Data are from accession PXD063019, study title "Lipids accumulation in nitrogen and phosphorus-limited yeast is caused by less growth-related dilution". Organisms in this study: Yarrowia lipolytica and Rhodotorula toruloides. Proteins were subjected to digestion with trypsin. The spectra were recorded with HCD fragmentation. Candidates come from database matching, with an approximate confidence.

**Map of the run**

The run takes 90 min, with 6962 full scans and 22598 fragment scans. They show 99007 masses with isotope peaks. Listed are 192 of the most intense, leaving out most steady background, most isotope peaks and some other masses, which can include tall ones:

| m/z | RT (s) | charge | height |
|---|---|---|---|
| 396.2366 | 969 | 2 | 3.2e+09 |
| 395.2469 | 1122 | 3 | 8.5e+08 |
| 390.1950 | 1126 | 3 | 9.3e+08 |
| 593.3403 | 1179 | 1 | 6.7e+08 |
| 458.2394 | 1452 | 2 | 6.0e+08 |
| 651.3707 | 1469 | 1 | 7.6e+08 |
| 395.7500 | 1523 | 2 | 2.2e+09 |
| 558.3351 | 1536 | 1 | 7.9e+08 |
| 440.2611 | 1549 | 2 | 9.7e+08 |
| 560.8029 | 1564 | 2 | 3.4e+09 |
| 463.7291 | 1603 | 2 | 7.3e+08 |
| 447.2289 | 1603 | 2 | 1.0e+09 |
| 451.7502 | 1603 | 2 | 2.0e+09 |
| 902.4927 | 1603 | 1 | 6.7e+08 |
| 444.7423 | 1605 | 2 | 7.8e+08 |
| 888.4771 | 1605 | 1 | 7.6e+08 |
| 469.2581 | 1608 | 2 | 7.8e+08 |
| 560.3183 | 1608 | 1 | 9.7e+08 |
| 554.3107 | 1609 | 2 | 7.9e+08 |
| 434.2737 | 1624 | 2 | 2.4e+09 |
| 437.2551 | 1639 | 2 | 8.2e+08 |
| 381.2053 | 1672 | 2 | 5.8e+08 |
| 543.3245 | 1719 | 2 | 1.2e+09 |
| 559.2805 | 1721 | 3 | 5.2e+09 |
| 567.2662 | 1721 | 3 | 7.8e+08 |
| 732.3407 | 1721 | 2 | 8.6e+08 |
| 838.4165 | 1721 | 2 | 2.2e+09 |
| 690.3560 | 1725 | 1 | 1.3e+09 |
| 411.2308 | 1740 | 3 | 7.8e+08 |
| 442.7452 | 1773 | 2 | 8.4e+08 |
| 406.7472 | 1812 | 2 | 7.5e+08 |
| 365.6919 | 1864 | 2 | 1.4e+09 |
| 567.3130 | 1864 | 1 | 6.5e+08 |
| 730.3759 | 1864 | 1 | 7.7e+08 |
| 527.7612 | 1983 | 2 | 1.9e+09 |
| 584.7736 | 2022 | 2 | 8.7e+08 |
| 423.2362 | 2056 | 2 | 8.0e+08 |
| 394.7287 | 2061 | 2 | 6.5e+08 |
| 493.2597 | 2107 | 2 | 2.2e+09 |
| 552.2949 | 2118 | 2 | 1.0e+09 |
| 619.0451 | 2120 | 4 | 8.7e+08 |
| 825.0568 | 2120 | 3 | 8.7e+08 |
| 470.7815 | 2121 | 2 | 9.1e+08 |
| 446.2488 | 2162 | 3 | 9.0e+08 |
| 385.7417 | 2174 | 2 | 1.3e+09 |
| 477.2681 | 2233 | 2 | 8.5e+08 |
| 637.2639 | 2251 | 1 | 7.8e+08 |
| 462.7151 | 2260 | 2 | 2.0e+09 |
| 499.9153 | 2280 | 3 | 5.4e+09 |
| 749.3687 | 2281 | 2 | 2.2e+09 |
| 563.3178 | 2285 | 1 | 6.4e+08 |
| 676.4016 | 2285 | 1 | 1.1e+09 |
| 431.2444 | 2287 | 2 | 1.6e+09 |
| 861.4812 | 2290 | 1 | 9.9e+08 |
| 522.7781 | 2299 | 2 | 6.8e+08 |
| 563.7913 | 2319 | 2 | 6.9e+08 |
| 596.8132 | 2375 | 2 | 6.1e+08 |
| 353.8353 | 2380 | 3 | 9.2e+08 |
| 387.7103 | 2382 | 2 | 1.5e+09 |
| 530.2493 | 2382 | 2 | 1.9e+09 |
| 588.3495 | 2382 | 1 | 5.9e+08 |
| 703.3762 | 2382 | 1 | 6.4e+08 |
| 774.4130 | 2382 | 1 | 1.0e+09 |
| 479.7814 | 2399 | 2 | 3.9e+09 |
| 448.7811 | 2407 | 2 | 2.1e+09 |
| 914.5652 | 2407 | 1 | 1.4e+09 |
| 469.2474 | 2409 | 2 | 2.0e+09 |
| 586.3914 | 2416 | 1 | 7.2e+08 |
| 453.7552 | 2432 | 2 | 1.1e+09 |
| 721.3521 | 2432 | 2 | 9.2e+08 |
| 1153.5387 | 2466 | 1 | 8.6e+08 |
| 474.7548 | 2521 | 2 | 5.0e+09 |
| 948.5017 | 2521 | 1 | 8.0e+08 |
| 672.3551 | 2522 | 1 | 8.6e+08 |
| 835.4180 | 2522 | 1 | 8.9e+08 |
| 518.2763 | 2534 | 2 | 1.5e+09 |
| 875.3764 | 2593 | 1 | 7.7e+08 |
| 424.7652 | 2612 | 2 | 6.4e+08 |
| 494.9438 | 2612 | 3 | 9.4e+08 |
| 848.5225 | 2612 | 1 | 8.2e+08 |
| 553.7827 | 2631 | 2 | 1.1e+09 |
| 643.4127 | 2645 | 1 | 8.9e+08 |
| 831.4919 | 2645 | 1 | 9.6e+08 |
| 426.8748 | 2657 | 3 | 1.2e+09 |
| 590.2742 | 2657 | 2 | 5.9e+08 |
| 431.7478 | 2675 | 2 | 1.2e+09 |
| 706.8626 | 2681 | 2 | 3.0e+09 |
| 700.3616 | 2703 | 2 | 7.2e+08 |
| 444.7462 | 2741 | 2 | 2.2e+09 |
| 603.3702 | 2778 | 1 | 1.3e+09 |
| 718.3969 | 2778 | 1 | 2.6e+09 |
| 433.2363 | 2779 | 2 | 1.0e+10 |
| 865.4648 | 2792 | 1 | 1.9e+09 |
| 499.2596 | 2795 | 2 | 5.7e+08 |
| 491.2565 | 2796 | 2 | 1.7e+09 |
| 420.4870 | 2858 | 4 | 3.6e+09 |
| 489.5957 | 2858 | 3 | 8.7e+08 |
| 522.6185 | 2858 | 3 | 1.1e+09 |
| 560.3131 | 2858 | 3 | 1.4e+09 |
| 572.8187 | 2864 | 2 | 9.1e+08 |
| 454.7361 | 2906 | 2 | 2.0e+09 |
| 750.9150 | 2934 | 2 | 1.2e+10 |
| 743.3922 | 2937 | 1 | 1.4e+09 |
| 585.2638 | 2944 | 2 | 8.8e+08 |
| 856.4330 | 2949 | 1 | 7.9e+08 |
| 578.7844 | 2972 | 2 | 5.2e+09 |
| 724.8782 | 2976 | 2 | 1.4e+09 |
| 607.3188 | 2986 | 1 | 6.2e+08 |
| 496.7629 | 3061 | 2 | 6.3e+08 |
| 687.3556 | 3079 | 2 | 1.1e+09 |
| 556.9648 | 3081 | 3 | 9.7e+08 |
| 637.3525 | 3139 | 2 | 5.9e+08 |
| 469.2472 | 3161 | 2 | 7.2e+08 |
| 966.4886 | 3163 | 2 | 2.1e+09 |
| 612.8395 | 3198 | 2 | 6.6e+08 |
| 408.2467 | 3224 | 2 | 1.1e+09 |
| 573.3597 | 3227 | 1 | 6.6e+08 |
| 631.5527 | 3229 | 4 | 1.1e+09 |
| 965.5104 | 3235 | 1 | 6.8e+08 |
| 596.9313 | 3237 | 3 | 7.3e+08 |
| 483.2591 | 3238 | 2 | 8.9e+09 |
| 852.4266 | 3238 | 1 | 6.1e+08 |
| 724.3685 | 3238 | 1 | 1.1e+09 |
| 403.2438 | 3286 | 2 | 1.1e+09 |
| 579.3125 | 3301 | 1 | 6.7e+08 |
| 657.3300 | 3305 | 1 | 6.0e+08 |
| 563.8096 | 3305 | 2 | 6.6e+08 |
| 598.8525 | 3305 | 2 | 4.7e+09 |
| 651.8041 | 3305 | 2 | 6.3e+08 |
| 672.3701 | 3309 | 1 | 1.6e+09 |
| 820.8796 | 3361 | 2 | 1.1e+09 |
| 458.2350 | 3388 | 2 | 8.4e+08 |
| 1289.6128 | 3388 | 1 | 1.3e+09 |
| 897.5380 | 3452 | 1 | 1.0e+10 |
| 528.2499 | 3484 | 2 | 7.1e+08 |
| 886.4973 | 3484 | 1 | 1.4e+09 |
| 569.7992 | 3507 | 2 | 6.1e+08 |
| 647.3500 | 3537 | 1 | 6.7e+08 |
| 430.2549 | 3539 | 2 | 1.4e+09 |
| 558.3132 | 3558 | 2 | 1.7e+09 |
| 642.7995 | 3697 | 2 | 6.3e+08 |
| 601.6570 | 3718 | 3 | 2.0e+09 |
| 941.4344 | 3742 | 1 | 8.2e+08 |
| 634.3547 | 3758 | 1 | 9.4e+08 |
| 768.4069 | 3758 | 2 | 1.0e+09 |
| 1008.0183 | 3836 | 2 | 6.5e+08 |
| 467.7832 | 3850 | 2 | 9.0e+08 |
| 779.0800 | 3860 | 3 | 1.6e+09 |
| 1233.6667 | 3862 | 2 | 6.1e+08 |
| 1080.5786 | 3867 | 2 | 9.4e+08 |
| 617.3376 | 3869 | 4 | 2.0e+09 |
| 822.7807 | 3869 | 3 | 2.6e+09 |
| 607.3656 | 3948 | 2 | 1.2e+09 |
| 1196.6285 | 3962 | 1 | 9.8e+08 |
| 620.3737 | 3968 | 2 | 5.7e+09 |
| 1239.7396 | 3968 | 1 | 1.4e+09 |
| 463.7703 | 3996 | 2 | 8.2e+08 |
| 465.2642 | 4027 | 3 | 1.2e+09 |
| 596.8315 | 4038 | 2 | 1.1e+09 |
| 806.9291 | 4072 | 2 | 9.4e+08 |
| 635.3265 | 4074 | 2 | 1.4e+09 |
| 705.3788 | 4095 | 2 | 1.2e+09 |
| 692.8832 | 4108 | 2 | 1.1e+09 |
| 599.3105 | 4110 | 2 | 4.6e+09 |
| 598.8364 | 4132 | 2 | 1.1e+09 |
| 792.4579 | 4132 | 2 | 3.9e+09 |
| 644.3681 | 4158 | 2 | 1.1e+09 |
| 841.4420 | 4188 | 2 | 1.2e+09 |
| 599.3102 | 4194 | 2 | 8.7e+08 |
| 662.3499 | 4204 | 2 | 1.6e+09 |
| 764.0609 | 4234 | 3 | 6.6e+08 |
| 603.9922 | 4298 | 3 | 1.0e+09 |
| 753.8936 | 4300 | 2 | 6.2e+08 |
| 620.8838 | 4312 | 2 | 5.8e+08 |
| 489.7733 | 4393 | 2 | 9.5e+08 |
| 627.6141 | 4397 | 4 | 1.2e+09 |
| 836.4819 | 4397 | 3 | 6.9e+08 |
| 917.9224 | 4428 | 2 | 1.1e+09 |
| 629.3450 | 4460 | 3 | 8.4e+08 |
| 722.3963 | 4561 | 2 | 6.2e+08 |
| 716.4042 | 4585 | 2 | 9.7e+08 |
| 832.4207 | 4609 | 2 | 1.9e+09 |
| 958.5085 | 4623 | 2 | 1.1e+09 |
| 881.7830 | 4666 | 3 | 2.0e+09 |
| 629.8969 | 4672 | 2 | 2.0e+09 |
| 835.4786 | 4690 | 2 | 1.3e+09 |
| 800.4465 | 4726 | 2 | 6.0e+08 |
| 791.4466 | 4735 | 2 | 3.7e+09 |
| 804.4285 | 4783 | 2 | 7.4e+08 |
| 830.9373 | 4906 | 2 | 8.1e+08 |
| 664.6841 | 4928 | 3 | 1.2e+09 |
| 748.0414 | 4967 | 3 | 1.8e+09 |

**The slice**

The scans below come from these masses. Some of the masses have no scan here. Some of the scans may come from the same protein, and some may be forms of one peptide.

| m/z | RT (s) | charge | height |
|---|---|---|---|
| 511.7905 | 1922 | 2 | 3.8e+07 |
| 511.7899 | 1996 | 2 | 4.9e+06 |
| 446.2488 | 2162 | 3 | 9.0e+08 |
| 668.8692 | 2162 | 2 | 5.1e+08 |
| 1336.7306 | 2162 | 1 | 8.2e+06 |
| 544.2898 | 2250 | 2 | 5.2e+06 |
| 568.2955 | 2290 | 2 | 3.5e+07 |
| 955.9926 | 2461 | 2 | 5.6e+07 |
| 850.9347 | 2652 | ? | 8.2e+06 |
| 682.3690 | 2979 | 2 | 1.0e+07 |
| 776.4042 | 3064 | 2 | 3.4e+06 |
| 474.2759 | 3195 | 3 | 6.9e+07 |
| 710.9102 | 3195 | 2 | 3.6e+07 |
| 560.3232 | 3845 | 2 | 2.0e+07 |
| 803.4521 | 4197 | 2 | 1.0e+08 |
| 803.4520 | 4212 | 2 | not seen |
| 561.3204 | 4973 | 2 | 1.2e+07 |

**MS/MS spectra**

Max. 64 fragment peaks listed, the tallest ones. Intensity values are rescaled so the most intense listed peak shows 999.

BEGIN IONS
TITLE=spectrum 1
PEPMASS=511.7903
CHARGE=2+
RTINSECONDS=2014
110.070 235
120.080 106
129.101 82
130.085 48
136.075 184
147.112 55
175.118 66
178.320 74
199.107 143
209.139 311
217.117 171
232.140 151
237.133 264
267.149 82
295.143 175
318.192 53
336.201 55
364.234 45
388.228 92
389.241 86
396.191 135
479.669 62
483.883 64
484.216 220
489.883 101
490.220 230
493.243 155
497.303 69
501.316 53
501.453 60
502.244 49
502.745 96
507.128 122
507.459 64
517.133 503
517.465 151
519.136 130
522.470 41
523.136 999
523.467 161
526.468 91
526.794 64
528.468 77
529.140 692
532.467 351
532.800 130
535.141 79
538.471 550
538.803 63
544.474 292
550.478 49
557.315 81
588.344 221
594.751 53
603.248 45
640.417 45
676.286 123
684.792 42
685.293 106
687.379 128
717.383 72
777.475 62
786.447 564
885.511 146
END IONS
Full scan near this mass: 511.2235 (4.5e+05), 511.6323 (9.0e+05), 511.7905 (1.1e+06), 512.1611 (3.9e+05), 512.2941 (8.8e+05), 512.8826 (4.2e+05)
Annotation: 175.118 y1; 232.140 y2; 687.379 y6; 786.447 y7; 885.511 y8; 237.133 b2; 336.201 b3; 318.192 b3-H2O; 209.139 a2; 110.070 Imm-H
Putative peptide: HVVVQLDGR
Estimated probability: 95%

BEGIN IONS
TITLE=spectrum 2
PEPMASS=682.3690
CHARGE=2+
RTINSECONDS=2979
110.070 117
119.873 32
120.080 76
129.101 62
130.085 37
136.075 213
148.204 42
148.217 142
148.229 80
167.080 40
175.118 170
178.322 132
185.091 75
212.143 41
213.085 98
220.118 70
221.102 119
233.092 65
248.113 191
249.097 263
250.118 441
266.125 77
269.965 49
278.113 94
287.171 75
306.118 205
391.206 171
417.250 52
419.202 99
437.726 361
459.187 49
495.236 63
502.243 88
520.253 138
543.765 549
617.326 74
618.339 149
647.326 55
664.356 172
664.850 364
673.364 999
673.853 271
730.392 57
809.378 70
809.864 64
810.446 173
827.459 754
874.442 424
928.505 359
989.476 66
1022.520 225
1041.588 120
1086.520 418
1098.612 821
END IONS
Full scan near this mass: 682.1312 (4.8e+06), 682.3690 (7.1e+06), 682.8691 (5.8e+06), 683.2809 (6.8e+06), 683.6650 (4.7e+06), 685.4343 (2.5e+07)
Annotation: 175.118 y1; 417.250 y3; 617.326 y5; 827.459 y7; 928.505 y8; 1041.588 y9; 1098.612 y10; 618.339 y11^2+; 266.125 b2; 810.446 y7-NH3; 248.113 b2-H2O; 249.097 b2-NH3; 306.118 b3-NH3; 419.202 b4-NH3; 520.253 b5-NH3; 730.392 b7-NH3; 673.364 parent-H2O^2+; 673.853 parent-NH3^2+; 110.070 Imm-H
Putative peptide: QHGLTPLAEIER
Estimated probability: 99%

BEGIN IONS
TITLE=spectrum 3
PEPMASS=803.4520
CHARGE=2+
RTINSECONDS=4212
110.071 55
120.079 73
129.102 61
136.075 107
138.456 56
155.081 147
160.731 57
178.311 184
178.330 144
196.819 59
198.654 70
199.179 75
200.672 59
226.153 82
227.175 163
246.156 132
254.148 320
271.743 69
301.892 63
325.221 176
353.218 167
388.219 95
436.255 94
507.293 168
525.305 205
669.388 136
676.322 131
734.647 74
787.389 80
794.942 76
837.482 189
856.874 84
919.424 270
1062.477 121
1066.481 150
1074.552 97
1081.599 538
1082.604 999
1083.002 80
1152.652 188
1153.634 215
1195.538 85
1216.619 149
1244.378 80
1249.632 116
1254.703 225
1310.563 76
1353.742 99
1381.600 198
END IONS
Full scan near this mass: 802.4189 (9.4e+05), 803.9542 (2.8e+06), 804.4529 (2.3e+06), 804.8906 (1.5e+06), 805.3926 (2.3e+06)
Annotation: 388.219 y4; 669.388 y7; 837.482 y9; 1081.599 y11; 1152.652 y12; 155.081 b2; 254.148 b3; 353.218 b4; 525.305 b6; 129.102 y1-H2O; 436.255 b5-H2O; 507.293 b6-H2O; 226.153 a3; 325.221 a4; 794.942 parent-NH3^2+; 120.079 Imm-F
Putative peptide: PGVVTAPFPAPIAGPSK
Estimated probability: 99%

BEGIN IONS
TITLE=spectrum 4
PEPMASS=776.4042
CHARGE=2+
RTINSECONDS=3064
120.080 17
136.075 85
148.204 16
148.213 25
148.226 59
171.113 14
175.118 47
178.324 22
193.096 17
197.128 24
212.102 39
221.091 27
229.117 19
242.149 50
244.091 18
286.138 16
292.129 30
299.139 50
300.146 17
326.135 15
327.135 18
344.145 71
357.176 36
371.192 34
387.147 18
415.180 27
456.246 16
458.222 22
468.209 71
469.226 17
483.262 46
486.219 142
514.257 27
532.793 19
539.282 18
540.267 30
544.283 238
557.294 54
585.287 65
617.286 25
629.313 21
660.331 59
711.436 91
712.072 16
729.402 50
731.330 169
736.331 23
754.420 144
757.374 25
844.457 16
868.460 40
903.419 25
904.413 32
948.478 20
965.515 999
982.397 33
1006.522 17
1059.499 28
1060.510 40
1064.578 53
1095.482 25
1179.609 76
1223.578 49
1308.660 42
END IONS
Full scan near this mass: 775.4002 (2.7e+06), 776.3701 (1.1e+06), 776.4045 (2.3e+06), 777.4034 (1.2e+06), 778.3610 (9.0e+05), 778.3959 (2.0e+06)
Annotation: 175.118 y1; 544.283 y5; 754.420 y7; 868.460 y8; 965.515 y9; 483.262 y9^2+; 1064.578 y10; 532.793 y10^2+; 1179.609 y11; 1308.660 y12; 242.149 b3; 371.192 b4; 486.219 b5; 585.287 b6; 1006.522 b10; 948.478 y9-NH3; 468.209 b5-H2O; 458.222 a5; 557.294 a6; 171.113 int(AV); 197.128 int(VP); 212.102 int(PN); 229.117 int(VE); 326.135 int(VED-H2O); 344.145 int(VED); 415.180 int(AVED)
Putative peptide: AAVEDVPNPLPGQSR at M+2
Estimated probability: 99%

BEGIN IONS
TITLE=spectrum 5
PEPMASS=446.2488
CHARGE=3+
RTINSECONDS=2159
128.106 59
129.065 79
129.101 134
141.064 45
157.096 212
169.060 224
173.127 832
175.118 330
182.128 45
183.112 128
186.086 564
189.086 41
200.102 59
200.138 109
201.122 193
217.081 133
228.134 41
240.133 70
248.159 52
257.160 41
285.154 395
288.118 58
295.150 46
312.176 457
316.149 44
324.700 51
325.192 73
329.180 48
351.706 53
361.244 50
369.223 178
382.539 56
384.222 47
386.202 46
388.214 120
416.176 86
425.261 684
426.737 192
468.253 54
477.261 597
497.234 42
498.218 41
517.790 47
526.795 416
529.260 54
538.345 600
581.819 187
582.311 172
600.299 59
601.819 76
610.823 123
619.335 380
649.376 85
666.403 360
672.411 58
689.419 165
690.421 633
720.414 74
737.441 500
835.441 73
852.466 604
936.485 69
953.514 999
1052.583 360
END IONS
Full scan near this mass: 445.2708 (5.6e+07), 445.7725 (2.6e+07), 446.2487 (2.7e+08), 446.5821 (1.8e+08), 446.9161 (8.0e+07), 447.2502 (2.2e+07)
Annotation: 175.118 y1; 312.176 y2; 425.261 y3; 538.345 y4; 666.403 y5; 737.441 y6; 369.223 y6^2+; 852.466 y7; 426.737 y7^2+; 953.514 y8; 477.261 y8^2+; 1052.583 y9; 526.795 y9^2+; 619.335 y11^2+; 157.096 b2; 285.154 b3; 384.222 b4; 600.299 b6; 295.150 y2-NH3; 649.376 y5-NH3; 325.192 y5-NH3^2+; 720.414 y6-NH3; 835.441 y7-NH3; 936.485 y8-NH3; 517.790 y9-H2O^2+; 582.311 y10-NH3^2+; 610.823 y11-NH3^2+; 129.101 a2; 257.160 a3; 173.127 int(VT-CO); 183.112 int(VT-H2O); 186.086 int(GQ); 189.086 int(TD-CO); 200.102 int(AQ); 200.138 int(QV-CO); 201.122 int(VT); 217.081 int(TD); 228.134 int(QV); 288.118 int(TDA); 316.149 int(VTD); 329.180 int(QVT); 386.202 int(GQVT); 416.176 int(TDAQ)
Putative peptide: VGQVTDAQIIHR
Estimated probability: 99%

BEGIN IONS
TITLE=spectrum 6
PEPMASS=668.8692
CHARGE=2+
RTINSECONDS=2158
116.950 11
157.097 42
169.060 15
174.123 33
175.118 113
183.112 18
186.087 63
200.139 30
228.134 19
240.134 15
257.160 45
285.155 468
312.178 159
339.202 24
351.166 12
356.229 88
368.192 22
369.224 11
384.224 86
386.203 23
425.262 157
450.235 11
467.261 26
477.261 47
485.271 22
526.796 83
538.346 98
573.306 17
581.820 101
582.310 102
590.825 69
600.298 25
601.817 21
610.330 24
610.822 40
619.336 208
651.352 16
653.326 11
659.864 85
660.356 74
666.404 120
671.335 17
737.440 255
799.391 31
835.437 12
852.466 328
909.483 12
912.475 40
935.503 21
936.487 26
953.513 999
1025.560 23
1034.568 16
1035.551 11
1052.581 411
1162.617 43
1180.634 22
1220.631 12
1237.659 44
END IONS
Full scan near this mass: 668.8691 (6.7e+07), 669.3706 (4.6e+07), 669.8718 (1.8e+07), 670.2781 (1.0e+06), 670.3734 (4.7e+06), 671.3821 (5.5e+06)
The same neutral mass as scan 5, at another charge and at about the same time. The peaks in common include that scan's y6, y6^2+, y7, y8, y8^2+, y9, y9^2+ and y11^2+.
Annotation: 175.118 y1; 312.178 y2; 425.262 y3; 538.346 y4; 666.404 y5; 737.440 y6; 369.224 y6^2+; 852.466 y7; 953.513 y8; 477.261 y8^2+; 1052.581 y9; 526.796 y9^2+; 1180.634 y10; 590.825 y10^2+; 1237.659 y11; 619.336 y11^2+; 157.097 b2; 285.155 b3; 384.224 b4; 485.271 b5; 600.298 b6; 671.335 b7; 799.391 b8; 912.475 b9; 1025.560 b10; 1162.617 b11; 581.820 b11^2+; 835.437 y7-NH3; 935.503 y8-H2O; 936.487 y8-NH3; 1034.568 y9-H2O; 1035.551 y9-NH3; 582.310 y10-NH3^2+; 1220.631 y11-NH3; 610.330 y11-H2O^2+; 610.822 y11-NH3^2+; 467.261 b5-H2O; 653.326 b7-H2O; 257.160 a3; 356.229 a4; 659.864 parent-H2O^2+; 660.356 parent-NH3^2+; 186.087 int(GQ); 200.139 int(QV-CO); 228.134 int(QV); 386.203 int(GQVT)
Putative peptide: VGQVTDAQIIHR
Estimated probability: 99%

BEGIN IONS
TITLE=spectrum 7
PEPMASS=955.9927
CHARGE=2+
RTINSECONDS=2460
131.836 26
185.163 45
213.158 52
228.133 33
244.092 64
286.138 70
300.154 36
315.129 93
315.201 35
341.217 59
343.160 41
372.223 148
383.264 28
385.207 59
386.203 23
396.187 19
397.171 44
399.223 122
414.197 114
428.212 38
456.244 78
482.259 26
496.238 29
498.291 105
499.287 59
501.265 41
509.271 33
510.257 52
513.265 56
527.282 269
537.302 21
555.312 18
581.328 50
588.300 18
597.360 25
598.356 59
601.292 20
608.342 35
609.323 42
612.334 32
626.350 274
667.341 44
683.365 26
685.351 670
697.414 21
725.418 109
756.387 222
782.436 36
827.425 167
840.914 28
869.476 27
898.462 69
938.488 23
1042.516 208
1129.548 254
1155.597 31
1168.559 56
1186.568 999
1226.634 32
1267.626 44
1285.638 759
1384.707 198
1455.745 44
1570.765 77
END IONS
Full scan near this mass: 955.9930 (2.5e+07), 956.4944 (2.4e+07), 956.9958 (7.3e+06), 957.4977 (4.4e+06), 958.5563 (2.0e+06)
Annotation: 315.201 y3; 372.223 y4; 501.265 y5; 588.300 y6; 685.351 y7; 756.387 y8; 827.425 y9; 898.462 y10; 1042.516 y12; 1129.548 y13; 1186.568 y14; 1285.638 y15; 1384.707 y16; 1455.745 y17; 1570.765 y18; 213.158 b2; 341.217 b3; 456.244 b4; 527.282 b5; 626.350 b6; 725.418 b7; 782.436 b8; 869.476 b9; 1155.597 b13; 1226.634 b14; 667.341 y7-H2O; 1168.559 y14-H2O; 1267.626 y15-H2O; 840.914 y19-H2O^2+; 509.271 b5-H2O; 510.257 b5-NH3; 608.342 b6-H2O; 609.323 b6-NH3; 938.488 b10-H2O; 185.163 a2; 499.287 a5; 598.356 a6; 228.133 int(VQ); 244.092 int(QD); 286.138 int(DAV); 315.129 int(QDA); 343.160 int(VQD); 385.207 int(DAVV); 414.197 int(VQDA)
Putative peptide: LVQDAVVGSSGAAAPSEGPAK
Estimated probability: 99%

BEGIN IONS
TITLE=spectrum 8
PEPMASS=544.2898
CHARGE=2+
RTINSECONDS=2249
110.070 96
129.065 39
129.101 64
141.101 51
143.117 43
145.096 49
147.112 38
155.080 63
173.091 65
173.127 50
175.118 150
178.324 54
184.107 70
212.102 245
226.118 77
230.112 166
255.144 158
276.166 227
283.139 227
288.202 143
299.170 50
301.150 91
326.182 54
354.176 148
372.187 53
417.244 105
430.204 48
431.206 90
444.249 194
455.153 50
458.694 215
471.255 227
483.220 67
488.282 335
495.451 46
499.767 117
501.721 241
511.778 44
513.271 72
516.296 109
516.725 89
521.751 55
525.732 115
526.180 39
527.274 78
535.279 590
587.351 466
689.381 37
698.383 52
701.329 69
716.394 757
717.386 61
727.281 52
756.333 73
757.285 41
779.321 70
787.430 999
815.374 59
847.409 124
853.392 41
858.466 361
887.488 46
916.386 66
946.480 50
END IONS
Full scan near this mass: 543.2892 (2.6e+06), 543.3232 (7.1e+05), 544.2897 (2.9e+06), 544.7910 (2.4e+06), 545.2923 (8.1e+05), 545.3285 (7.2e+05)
Annotation: 175.118 y1; 288.202 y2; 417.244 y3; 488.282 y4; 587.351 y5; 716.394 y6; 787.430 y7; 858.466 y8; 129.065 b2; 230.112 b3; 301.150 b4; 372.187 b5; 471.255 y4-NH3; 698.383 y6-H2O; 499.767 y10-H2O^2+; 212.102 b3-H2O; 283.139 b4-H2O; 354.176 b5-H2O; 483.220 b6-H2O; 535.279 parent-H2O^2+; 145.096 int(TA-CO); 155.080 int(TA-H2O); 173.091 int(TA)
Putative peptide: AGTAAEVAELR
Estimated probability: 99%

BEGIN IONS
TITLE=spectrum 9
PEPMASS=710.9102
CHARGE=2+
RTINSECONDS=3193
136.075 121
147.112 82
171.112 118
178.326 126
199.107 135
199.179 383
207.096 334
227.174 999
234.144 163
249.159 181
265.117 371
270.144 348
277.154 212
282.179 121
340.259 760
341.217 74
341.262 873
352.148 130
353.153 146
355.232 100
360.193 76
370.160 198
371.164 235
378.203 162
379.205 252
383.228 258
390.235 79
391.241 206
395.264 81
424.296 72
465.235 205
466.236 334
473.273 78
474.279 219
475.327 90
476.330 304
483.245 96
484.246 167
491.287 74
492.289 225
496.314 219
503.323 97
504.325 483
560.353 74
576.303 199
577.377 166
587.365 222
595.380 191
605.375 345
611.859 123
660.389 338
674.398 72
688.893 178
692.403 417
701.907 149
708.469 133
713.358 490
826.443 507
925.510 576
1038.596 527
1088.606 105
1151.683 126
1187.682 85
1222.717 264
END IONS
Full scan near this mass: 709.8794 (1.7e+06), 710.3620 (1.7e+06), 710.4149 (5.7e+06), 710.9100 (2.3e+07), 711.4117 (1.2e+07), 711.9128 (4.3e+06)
Annotation: 147.112 y1; 234.144 y2; 576.303 y6; 713.358 y7; 826.443 y8; 925.510 y9; 1038.596 y10; 1151.683 y11; 1222.717 y12; 611.859 y12^2+; 660.389 y13^2+; 199.107 b2; 270.144 b3; 383.228 b4; 496.314 b5; 595.380 b6; 708.469 b7; 1088.606 b11; 1187.682 b12; 577.377 b6-H2O; 171.112 a2; 355.232 a4; 701.907 parent-H2O^2+; 282.179 int(PAL); 395.264 int(PALL)
Putative peptide: TPALLVLHGGEVSK
Estimated probability: 99%

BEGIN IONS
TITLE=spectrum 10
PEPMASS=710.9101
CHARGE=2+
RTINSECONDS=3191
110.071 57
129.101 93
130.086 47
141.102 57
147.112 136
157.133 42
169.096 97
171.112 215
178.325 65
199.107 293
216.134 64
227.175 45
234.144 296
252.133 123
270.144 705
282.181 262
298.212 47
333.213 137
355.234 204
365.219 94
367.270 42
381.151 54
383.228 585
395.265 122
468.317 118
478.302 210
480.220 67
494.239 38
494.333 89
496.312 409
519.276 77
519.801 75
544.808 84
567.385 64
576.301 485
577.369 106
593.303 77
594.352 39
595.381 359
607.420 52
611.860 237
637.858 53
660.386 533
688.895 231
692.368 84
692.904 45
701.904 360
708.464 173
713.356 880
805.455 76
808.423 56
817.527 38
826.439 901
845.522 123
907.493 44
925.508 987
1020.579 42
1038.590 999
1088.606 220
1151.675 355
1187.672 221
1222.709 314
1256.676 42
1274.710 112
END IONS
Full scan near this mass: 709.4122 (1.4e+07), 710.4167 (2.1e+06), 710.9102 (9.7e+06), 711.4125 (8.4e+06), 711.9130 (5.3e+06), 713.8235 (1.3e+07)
Same precursor as scan 9 and at about the same time. Recurring here: that scan's y7, y8, y9, y10, y11, y12, y12^2+ and y13^2+.
Annotation: 147.112 y1; 234.144 y2; 333.213 y3; 519.276 y5; 576.301 y6; 713.356 y7; 826.439 y8; 925.508 y9; 1038.590 y10; 519.801 y10^2+; 1151.675 y11; 1222.709 y12; 611.860 y12^2+; 660.386 y13^2+; 199.107 b2; 270.144 b3; 383.228 b4; 496.312 b5; 595.381 b6; 708.464 b7; 845.522 b8; 1088.606 b11; 544.808 b11^2+; 1187.672 b12; 1274.710 b13; 637.858 b13^2+; 129.101 y1-H2O; 130.086 y1-NH3; 216.134 y2-H2O; 808.423 y8-H2O; 907.493 y9-H2O; 1020.579 y10-H2O; 252.133 b3-H2O; 365.219 b4-H2O; 478.302 b5-H2O; 577.369 b6-H2O; 171.112 a2; 355.234 a4; 468.317 a5; 567.385 a6; 817.527 a8; 701.904 parent-H2O^2+; 141.102 int(PA-CO); 169.096 int(PA); 227.175 int(LL); 282.181 int(PAL); 298.212 int(ALL); 381.151 int(HGGE); 395.265 int(PALL); 494.333 int(PALLV); 607.420 int(PALLVL); 110.071 Imm-H
Putative peptide: TPALLVLHGGEVSK
Estimated probability: 99%

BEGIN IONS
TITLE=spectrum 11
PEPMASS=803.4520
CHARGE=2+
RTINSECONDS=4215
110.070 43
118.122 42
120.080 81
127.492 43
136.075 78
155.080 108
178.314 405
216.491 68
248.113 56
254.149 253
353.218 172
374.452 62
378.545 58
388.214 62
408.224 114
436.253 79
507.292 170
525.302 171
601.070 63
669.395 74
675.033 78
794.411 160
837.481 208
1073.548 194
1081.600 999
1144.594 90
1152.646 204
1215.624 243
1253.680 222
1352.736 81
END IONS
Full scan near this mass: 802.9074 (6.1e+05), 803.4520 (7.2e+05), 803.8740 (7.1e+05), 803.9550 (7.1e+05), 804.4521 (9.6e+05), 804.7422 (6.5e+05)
The same precursor as scan 3 and at about the same time. Shared peaks include that scan's b3, b4, b6, y4, y7, y9, y11 and y12.
Annotation: 388.214 y4; 669.395 y7; 837.481 y9; 1081.600 y11; 1152.646 y12; 1253.680 y13; 1352.736 y14; 155.080 b2; 254.149 b3; 353.218 b4; 525.302 b6; 436.253 b5-H2O; 507.292 b6-H2O; 120.080 Imm-F
Putative peptide: PGVVTAPFPAPIAGPSK
Estimated probability: 99%

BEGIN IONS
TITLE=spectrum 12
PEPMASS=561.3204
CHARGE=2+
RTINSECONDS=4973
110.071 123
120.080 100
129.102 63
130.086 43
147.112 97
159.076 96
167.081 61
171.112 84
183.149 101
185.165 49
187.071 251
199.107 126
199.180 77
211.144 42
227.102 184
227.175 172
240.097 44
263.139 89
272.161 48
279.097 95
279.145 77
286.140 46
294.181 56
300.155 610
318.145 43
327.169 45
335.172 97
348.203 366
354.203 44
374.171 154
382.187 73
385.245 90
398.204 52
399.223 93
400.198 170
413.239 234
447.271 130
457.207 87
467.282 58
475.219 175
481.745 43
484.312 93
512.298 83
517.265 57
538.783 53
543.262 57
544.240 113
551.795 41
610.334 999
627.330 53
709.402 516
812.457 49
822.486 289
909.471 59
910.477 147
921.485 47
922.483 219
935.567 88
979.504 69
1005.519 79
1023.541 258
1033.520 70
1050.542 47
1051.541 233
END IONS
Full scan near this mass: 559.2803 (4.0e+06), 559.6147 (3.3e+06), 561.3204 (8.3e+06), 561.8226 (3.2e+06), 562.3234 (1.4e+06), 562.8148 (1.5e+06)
Annotation: 263.139 y2; 400.198 y3; 610.334 y5; 709.402 y6; 822.486 y7; 935.567 y8; 187.071 b2; 300.155 b3; 413.239 b4; 382.187 y3-H2O; 159.076 a2; 272.161 a3; 385.245 a4; 183.149 int(PI-CO); 199.180 int(LL-CO); 211.144 int(PI); 227.175 int(LL); 348.203 int(PIH); 447.271 int(VPIH); 110.071 Imm-H; 120.080 Imm-F
Putative peptide: GELLVPIHPF
Estimated probability: 99%

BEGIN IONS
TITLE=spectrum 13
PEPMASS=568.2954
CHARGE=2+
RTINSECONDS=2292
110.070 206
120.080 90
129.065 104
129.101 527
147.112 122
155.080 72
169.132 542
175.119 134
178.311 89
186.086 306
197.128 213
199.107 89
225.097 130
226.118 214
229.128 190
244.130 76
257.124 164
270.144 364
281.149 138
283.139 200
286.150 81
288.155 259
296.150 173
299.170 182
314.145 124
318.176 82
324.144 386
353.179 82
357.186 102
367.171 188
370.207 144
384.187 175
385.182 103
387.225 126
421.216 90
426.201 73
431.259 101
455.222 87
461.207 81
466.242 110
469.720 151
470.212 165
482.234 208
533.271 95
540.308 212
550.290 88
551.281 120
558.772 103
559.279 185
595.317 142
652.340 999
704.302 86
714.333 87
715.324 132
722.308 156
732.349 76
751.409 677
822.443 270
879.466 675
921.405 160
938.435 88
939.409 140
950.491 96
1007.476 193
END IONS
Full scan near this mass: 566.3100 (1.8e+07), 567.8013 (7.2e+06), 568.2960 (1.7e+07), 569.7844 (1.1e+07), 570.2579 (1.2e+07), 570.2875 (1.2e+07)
Annotation: 175.119 y1; 482.234 y4; 595.317 y5; 652.340 y6; 751.409 y7; 822.443 y8; 879.466 y9; 129.065 b2; 186.086 b3; 257.124 b4; 314.145 b5; 385.182 b6; 367.171 b6-H2O; 466.242 b7-H2O; 229.128 a4; 286.150 a5; 357.186 a6; 299.170 int(AGAV)
Putative peptide: GAGAGAVGLGSYR
Estimated probability: 99%

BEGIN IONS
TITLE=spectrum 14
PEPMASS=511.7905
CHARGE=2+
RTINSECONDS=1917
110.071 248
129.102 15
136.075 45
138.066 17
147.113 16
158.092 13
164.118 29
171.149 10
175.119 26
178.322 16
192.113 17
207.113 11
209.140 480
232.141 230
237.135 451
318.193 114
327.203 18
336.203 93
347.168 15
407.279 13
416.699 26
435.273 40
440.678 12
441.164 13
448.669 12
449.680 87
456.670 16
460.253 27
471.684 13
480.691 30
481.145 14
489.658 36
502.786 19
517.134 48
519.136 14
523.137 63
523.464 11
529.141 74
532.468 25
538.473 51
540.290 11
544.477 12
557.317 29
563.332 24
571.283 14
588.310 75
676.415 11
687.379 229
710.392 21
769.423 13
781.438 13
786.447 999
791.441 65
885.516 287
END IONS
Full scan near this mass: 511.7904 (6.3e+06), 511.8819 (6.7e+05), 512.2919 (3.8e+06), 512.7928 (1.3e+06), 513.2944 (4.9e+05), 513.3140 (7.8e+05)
The same precursor as scan 1, but 2 min earlier. The peaks in common include scan 1's b2, b3, y1, y2, y6, y7 and y8.
Annotation: 175.119 y1; 232.141 y2; 347.168 y3; 460.253 y4; 588.310 y5; 687.379 y6; 786.447 y7; 885.516 y8; 237.135 b2; 336.203 b3; 435.273 b4; 563.332 b5; 676.415 b6; 791.441 b7; 158.092 y1-NH3; 571.283 y5-NH3; 769.423 y7-NH3; 318.193 b3-H2O; 209.140 a2; 407.279 a4; 502.786 parent-H2O^2+; 327.203 int(VVQ); 110.071 Imm-H
Putative peptide: HVVVQLDGR
Estimated probability: 99%

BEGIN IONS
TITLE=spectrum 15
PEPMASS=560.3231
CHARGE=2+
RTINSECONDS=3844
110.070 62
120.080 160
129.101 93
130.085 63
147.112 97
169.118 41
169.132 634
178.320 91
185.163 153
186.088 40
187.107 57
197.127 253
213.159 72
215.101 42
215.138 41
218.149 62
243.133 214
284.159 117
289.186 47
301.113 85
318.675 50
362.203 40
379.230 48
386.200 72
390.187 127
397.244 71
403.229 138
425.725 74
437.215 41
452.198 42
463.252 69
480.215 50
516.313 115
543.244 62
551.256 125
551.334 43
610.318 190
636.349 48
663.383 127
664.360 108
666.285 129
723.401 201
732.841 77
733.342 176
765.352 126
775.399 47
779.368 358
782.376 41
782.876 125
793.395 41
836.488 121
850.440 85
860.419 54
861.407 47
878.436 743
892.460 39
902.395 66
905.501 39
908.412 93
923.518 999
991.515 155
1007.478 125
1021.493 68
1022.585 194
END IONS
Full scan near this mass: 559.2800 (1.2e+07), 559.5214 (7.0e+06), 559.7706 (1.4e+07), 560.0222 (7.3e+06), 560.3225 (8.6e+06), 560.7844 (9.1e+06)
Annotation: 147.112 y1; 362.203 y4; 463.252 y5; 610.318 y6; 723.401 y7; 836.488 y8; 923.518 y9; 1022.585 y10; 197.127 b2; 284.159 b3; 397.244 b4; 129.101 y1-H2O; 130.085 y1-NH3; 187.107 y2-NH3; 905.501 y9-H2O; 379.230 b4-H2O; 169.132 a2; 120.080 Imm-F
Putative peptide: PVSLLFTSAGK
Estimated probability: 99%

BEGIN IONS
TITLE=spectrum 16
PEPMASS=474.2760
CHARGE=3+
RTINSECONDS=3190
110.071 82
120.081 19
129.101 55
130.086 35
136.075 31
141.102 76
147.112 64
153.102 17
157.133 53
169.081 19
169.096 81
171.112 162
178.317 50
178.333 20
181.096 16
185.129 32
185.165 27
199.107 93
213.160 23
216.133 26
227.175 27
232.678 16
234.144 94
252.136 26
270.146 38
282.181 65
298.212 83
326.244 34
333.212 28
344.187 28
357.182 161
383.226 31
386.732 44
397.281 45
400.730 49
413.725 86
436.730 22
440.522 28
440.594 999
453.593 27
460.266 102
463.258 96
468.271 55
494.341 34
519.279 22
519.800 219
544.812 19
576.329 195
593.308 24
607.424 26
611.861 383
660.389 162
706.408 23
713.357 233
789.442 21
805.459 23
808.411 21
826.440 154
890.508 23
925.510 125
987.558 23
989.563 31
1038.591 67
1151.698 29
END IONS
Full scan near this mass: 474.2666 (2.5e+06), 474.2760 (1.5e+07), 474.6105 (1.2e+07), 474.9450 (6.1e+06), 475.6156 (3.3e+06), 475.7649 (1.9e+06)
Same neutral mass as scan 9, at another charge and at about the same time. The peaks in common include scan 9's y1, y2, y7, y8, y9, y10, y12^2+ and y13^2+.
Annotation: 147.112 y1; 234.144 y2; 333.212 y3; 519.279 y5; 713.357 y7; 357.182 y7^2+; 826.440 y8; 413.725 y8^2+; 925.510 y9; 463.258 y9^2+; 1038.591 y10; 519.800 y10^2+; 611.861 y12^2+; 660.389 y13^2+; 440.594 y13^3+; 199.107 b2; 270.146 b3; 383.226 b4; 544.812 b11^2+; 129.101 y1-H2O; 130.086 y1-NH3; 216.133 y2-H2O; 181.096 b2-H2O; 252.136 b3-H2O; 171.112 a2; 468.271 parent-H2O^3+; 141.102 int(PA-CO); 157.133 int(AL-CO); 169.096 int(PA); 185.129 int(AL); 185.165 int(LV-CO); 213.160 int(LV); 227.175 int(LL); 282.181 int(PAL); 298.212 int(ALL); 326.244 int(LLV); 397.281 int(ALLV); 110.071 Imm-H
Putative peptide: TPALLVLHGGEVSK
Estimated probability: 99%

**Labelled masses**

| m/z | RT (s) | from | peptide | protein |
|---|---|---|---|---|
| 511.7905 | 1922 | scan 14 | HVVVQLDGR | DNA-directed RNA polymerase subunit beta (A0A0K3CA30) |
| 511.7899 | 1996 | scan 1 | HVVVQLDGR | DNA-directed RNA polymerase subunit beta (A0A0K3CA30) |
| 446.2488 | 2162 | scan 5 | VGQVTDAQIIHR | FGENESH: predicted gene_12.179 protein (A0A0K3CMF4) |
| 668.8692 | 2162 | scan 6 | VGQVTDAQIIHR | FGENESH: predicted gene_12.179 protein (A0A0K3CMF4) |
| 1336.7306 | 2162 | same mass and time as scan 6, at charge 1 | VGQVTDAQIIHR | FGENESH: predicted gene_12.179 protein (A0A0K3CMF4) |
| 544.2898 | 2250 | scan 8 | AGTAAEVAELR | BY PROTMAP: gi|647401808|emb|CDR48163.1| RHTO0S16e02608g1_1 [Rhodosporidium toruloides] (A0A0K3C686) |
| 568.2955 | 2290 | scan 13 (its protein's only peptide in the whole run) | GAGAGAVGLGSYR | BY PROTMAP: gi|472583440|gb|EMS21073.1| C-terminal domain kinase, subunit gamma, CTK3 [Rhodosporidium toruloides NP11] gi|647396800|emb|CDR39359.1| RHTO0S04e04302g1_1 [Rhodosporidium toruloides] (A0A0K3CKK8) (rests on one peptide) |
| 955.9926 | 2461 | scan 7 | LVQDAVVGSSGAAAPSEGPAK | Chromatin-remodeling ATPase INO80 (A0A0K3CEC2) |
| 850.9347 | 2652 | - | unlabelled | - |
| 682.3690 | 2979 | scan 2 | QHGLTPLAEIER | Chromatin-remodeling ATPase INO80 (A0A0K3CEC2) |
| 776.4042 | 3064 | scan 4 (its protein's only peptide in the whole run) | AAVEDVPNPLPGQSR at M+2 | Putative ribosomal protein L6 (A0A0K3CLE7) (rests on one peptide) |
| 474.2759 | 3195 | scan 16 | TPALLVLHGGEVSK | BY PROTMAP: gi|647401808|emb|CDR48163.1| RHTO0S16e02608g1_1 [Rhodosporidium toruloides] (A0A0K3C686) |
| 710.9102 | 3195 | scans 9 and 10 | TPALLVLHGGEVSK | BY PROTMAP: gi|647401808|emb|CDR48163.1| RHTO0S16e02608g1_1 [Rhodosporidium toruloides] (A0A0K3C686) |
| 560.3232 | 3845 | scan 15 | PVSLLFTSAGK | BY PROTMAP: gi|647401808|emb|CDR48163.1| RHTO0S16e02608g1_1 [Rhodosporidium toruloides] (A0A0K3C686) |
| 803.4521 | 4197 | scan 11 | PGVVTAPFPAPIAGPSK | DNA-directed RNA polymerase subunit beta (A0A0K3CA30) |
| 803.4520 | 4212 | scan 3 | PGVVTAPFPAPIAGPSK | DNA-directed RNA polymerase subunit beta (A0A0K3CA30) |
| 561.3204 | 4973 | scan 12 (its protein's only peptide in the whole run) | GELLVPIHPF | Putative ribosomal protein L6 (A0A0K3CLE7) (rests on one peptide) |

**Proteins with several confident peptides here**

- Scans 1, 3, 11 and 14: 2 peptides of DNA-directed RNA polymerase subunit beta (FGENESH: predicted gene_2.542, A0A0K3CA30). These scans cover residues 2-18 and 598-606 of its 1235 residues.
- Scans 2 and 7: 2 peptides of Chromatin-remodeling ATPase INO80 (FGENESH: predicted gene_5.318, A0A0K3CEC2). These scans cover residues 1145-1156 and 1405-1425 of its 1591 residues.
- Scans 4 and 12: 2 peptides of Putative ribosomal protein L6 (FGENESH: predicted gene_13.170, A0A0K3CLE7). These scans cover residues 78-87 and 157-171 of its 248 residues.
- Scans 8, 9, 10, 15 and 16: 3 peptides of BY PROTMAP: gi|647401808|emb|CDR48163.1| RHTO0S16e02608g1_1 [Rhodosporidium toruloides] (FGENESH: predicted gene_2.224, A0A0K3C686). These scans cover residues 140-150, 157-167 and 206-219 of its 252 residues.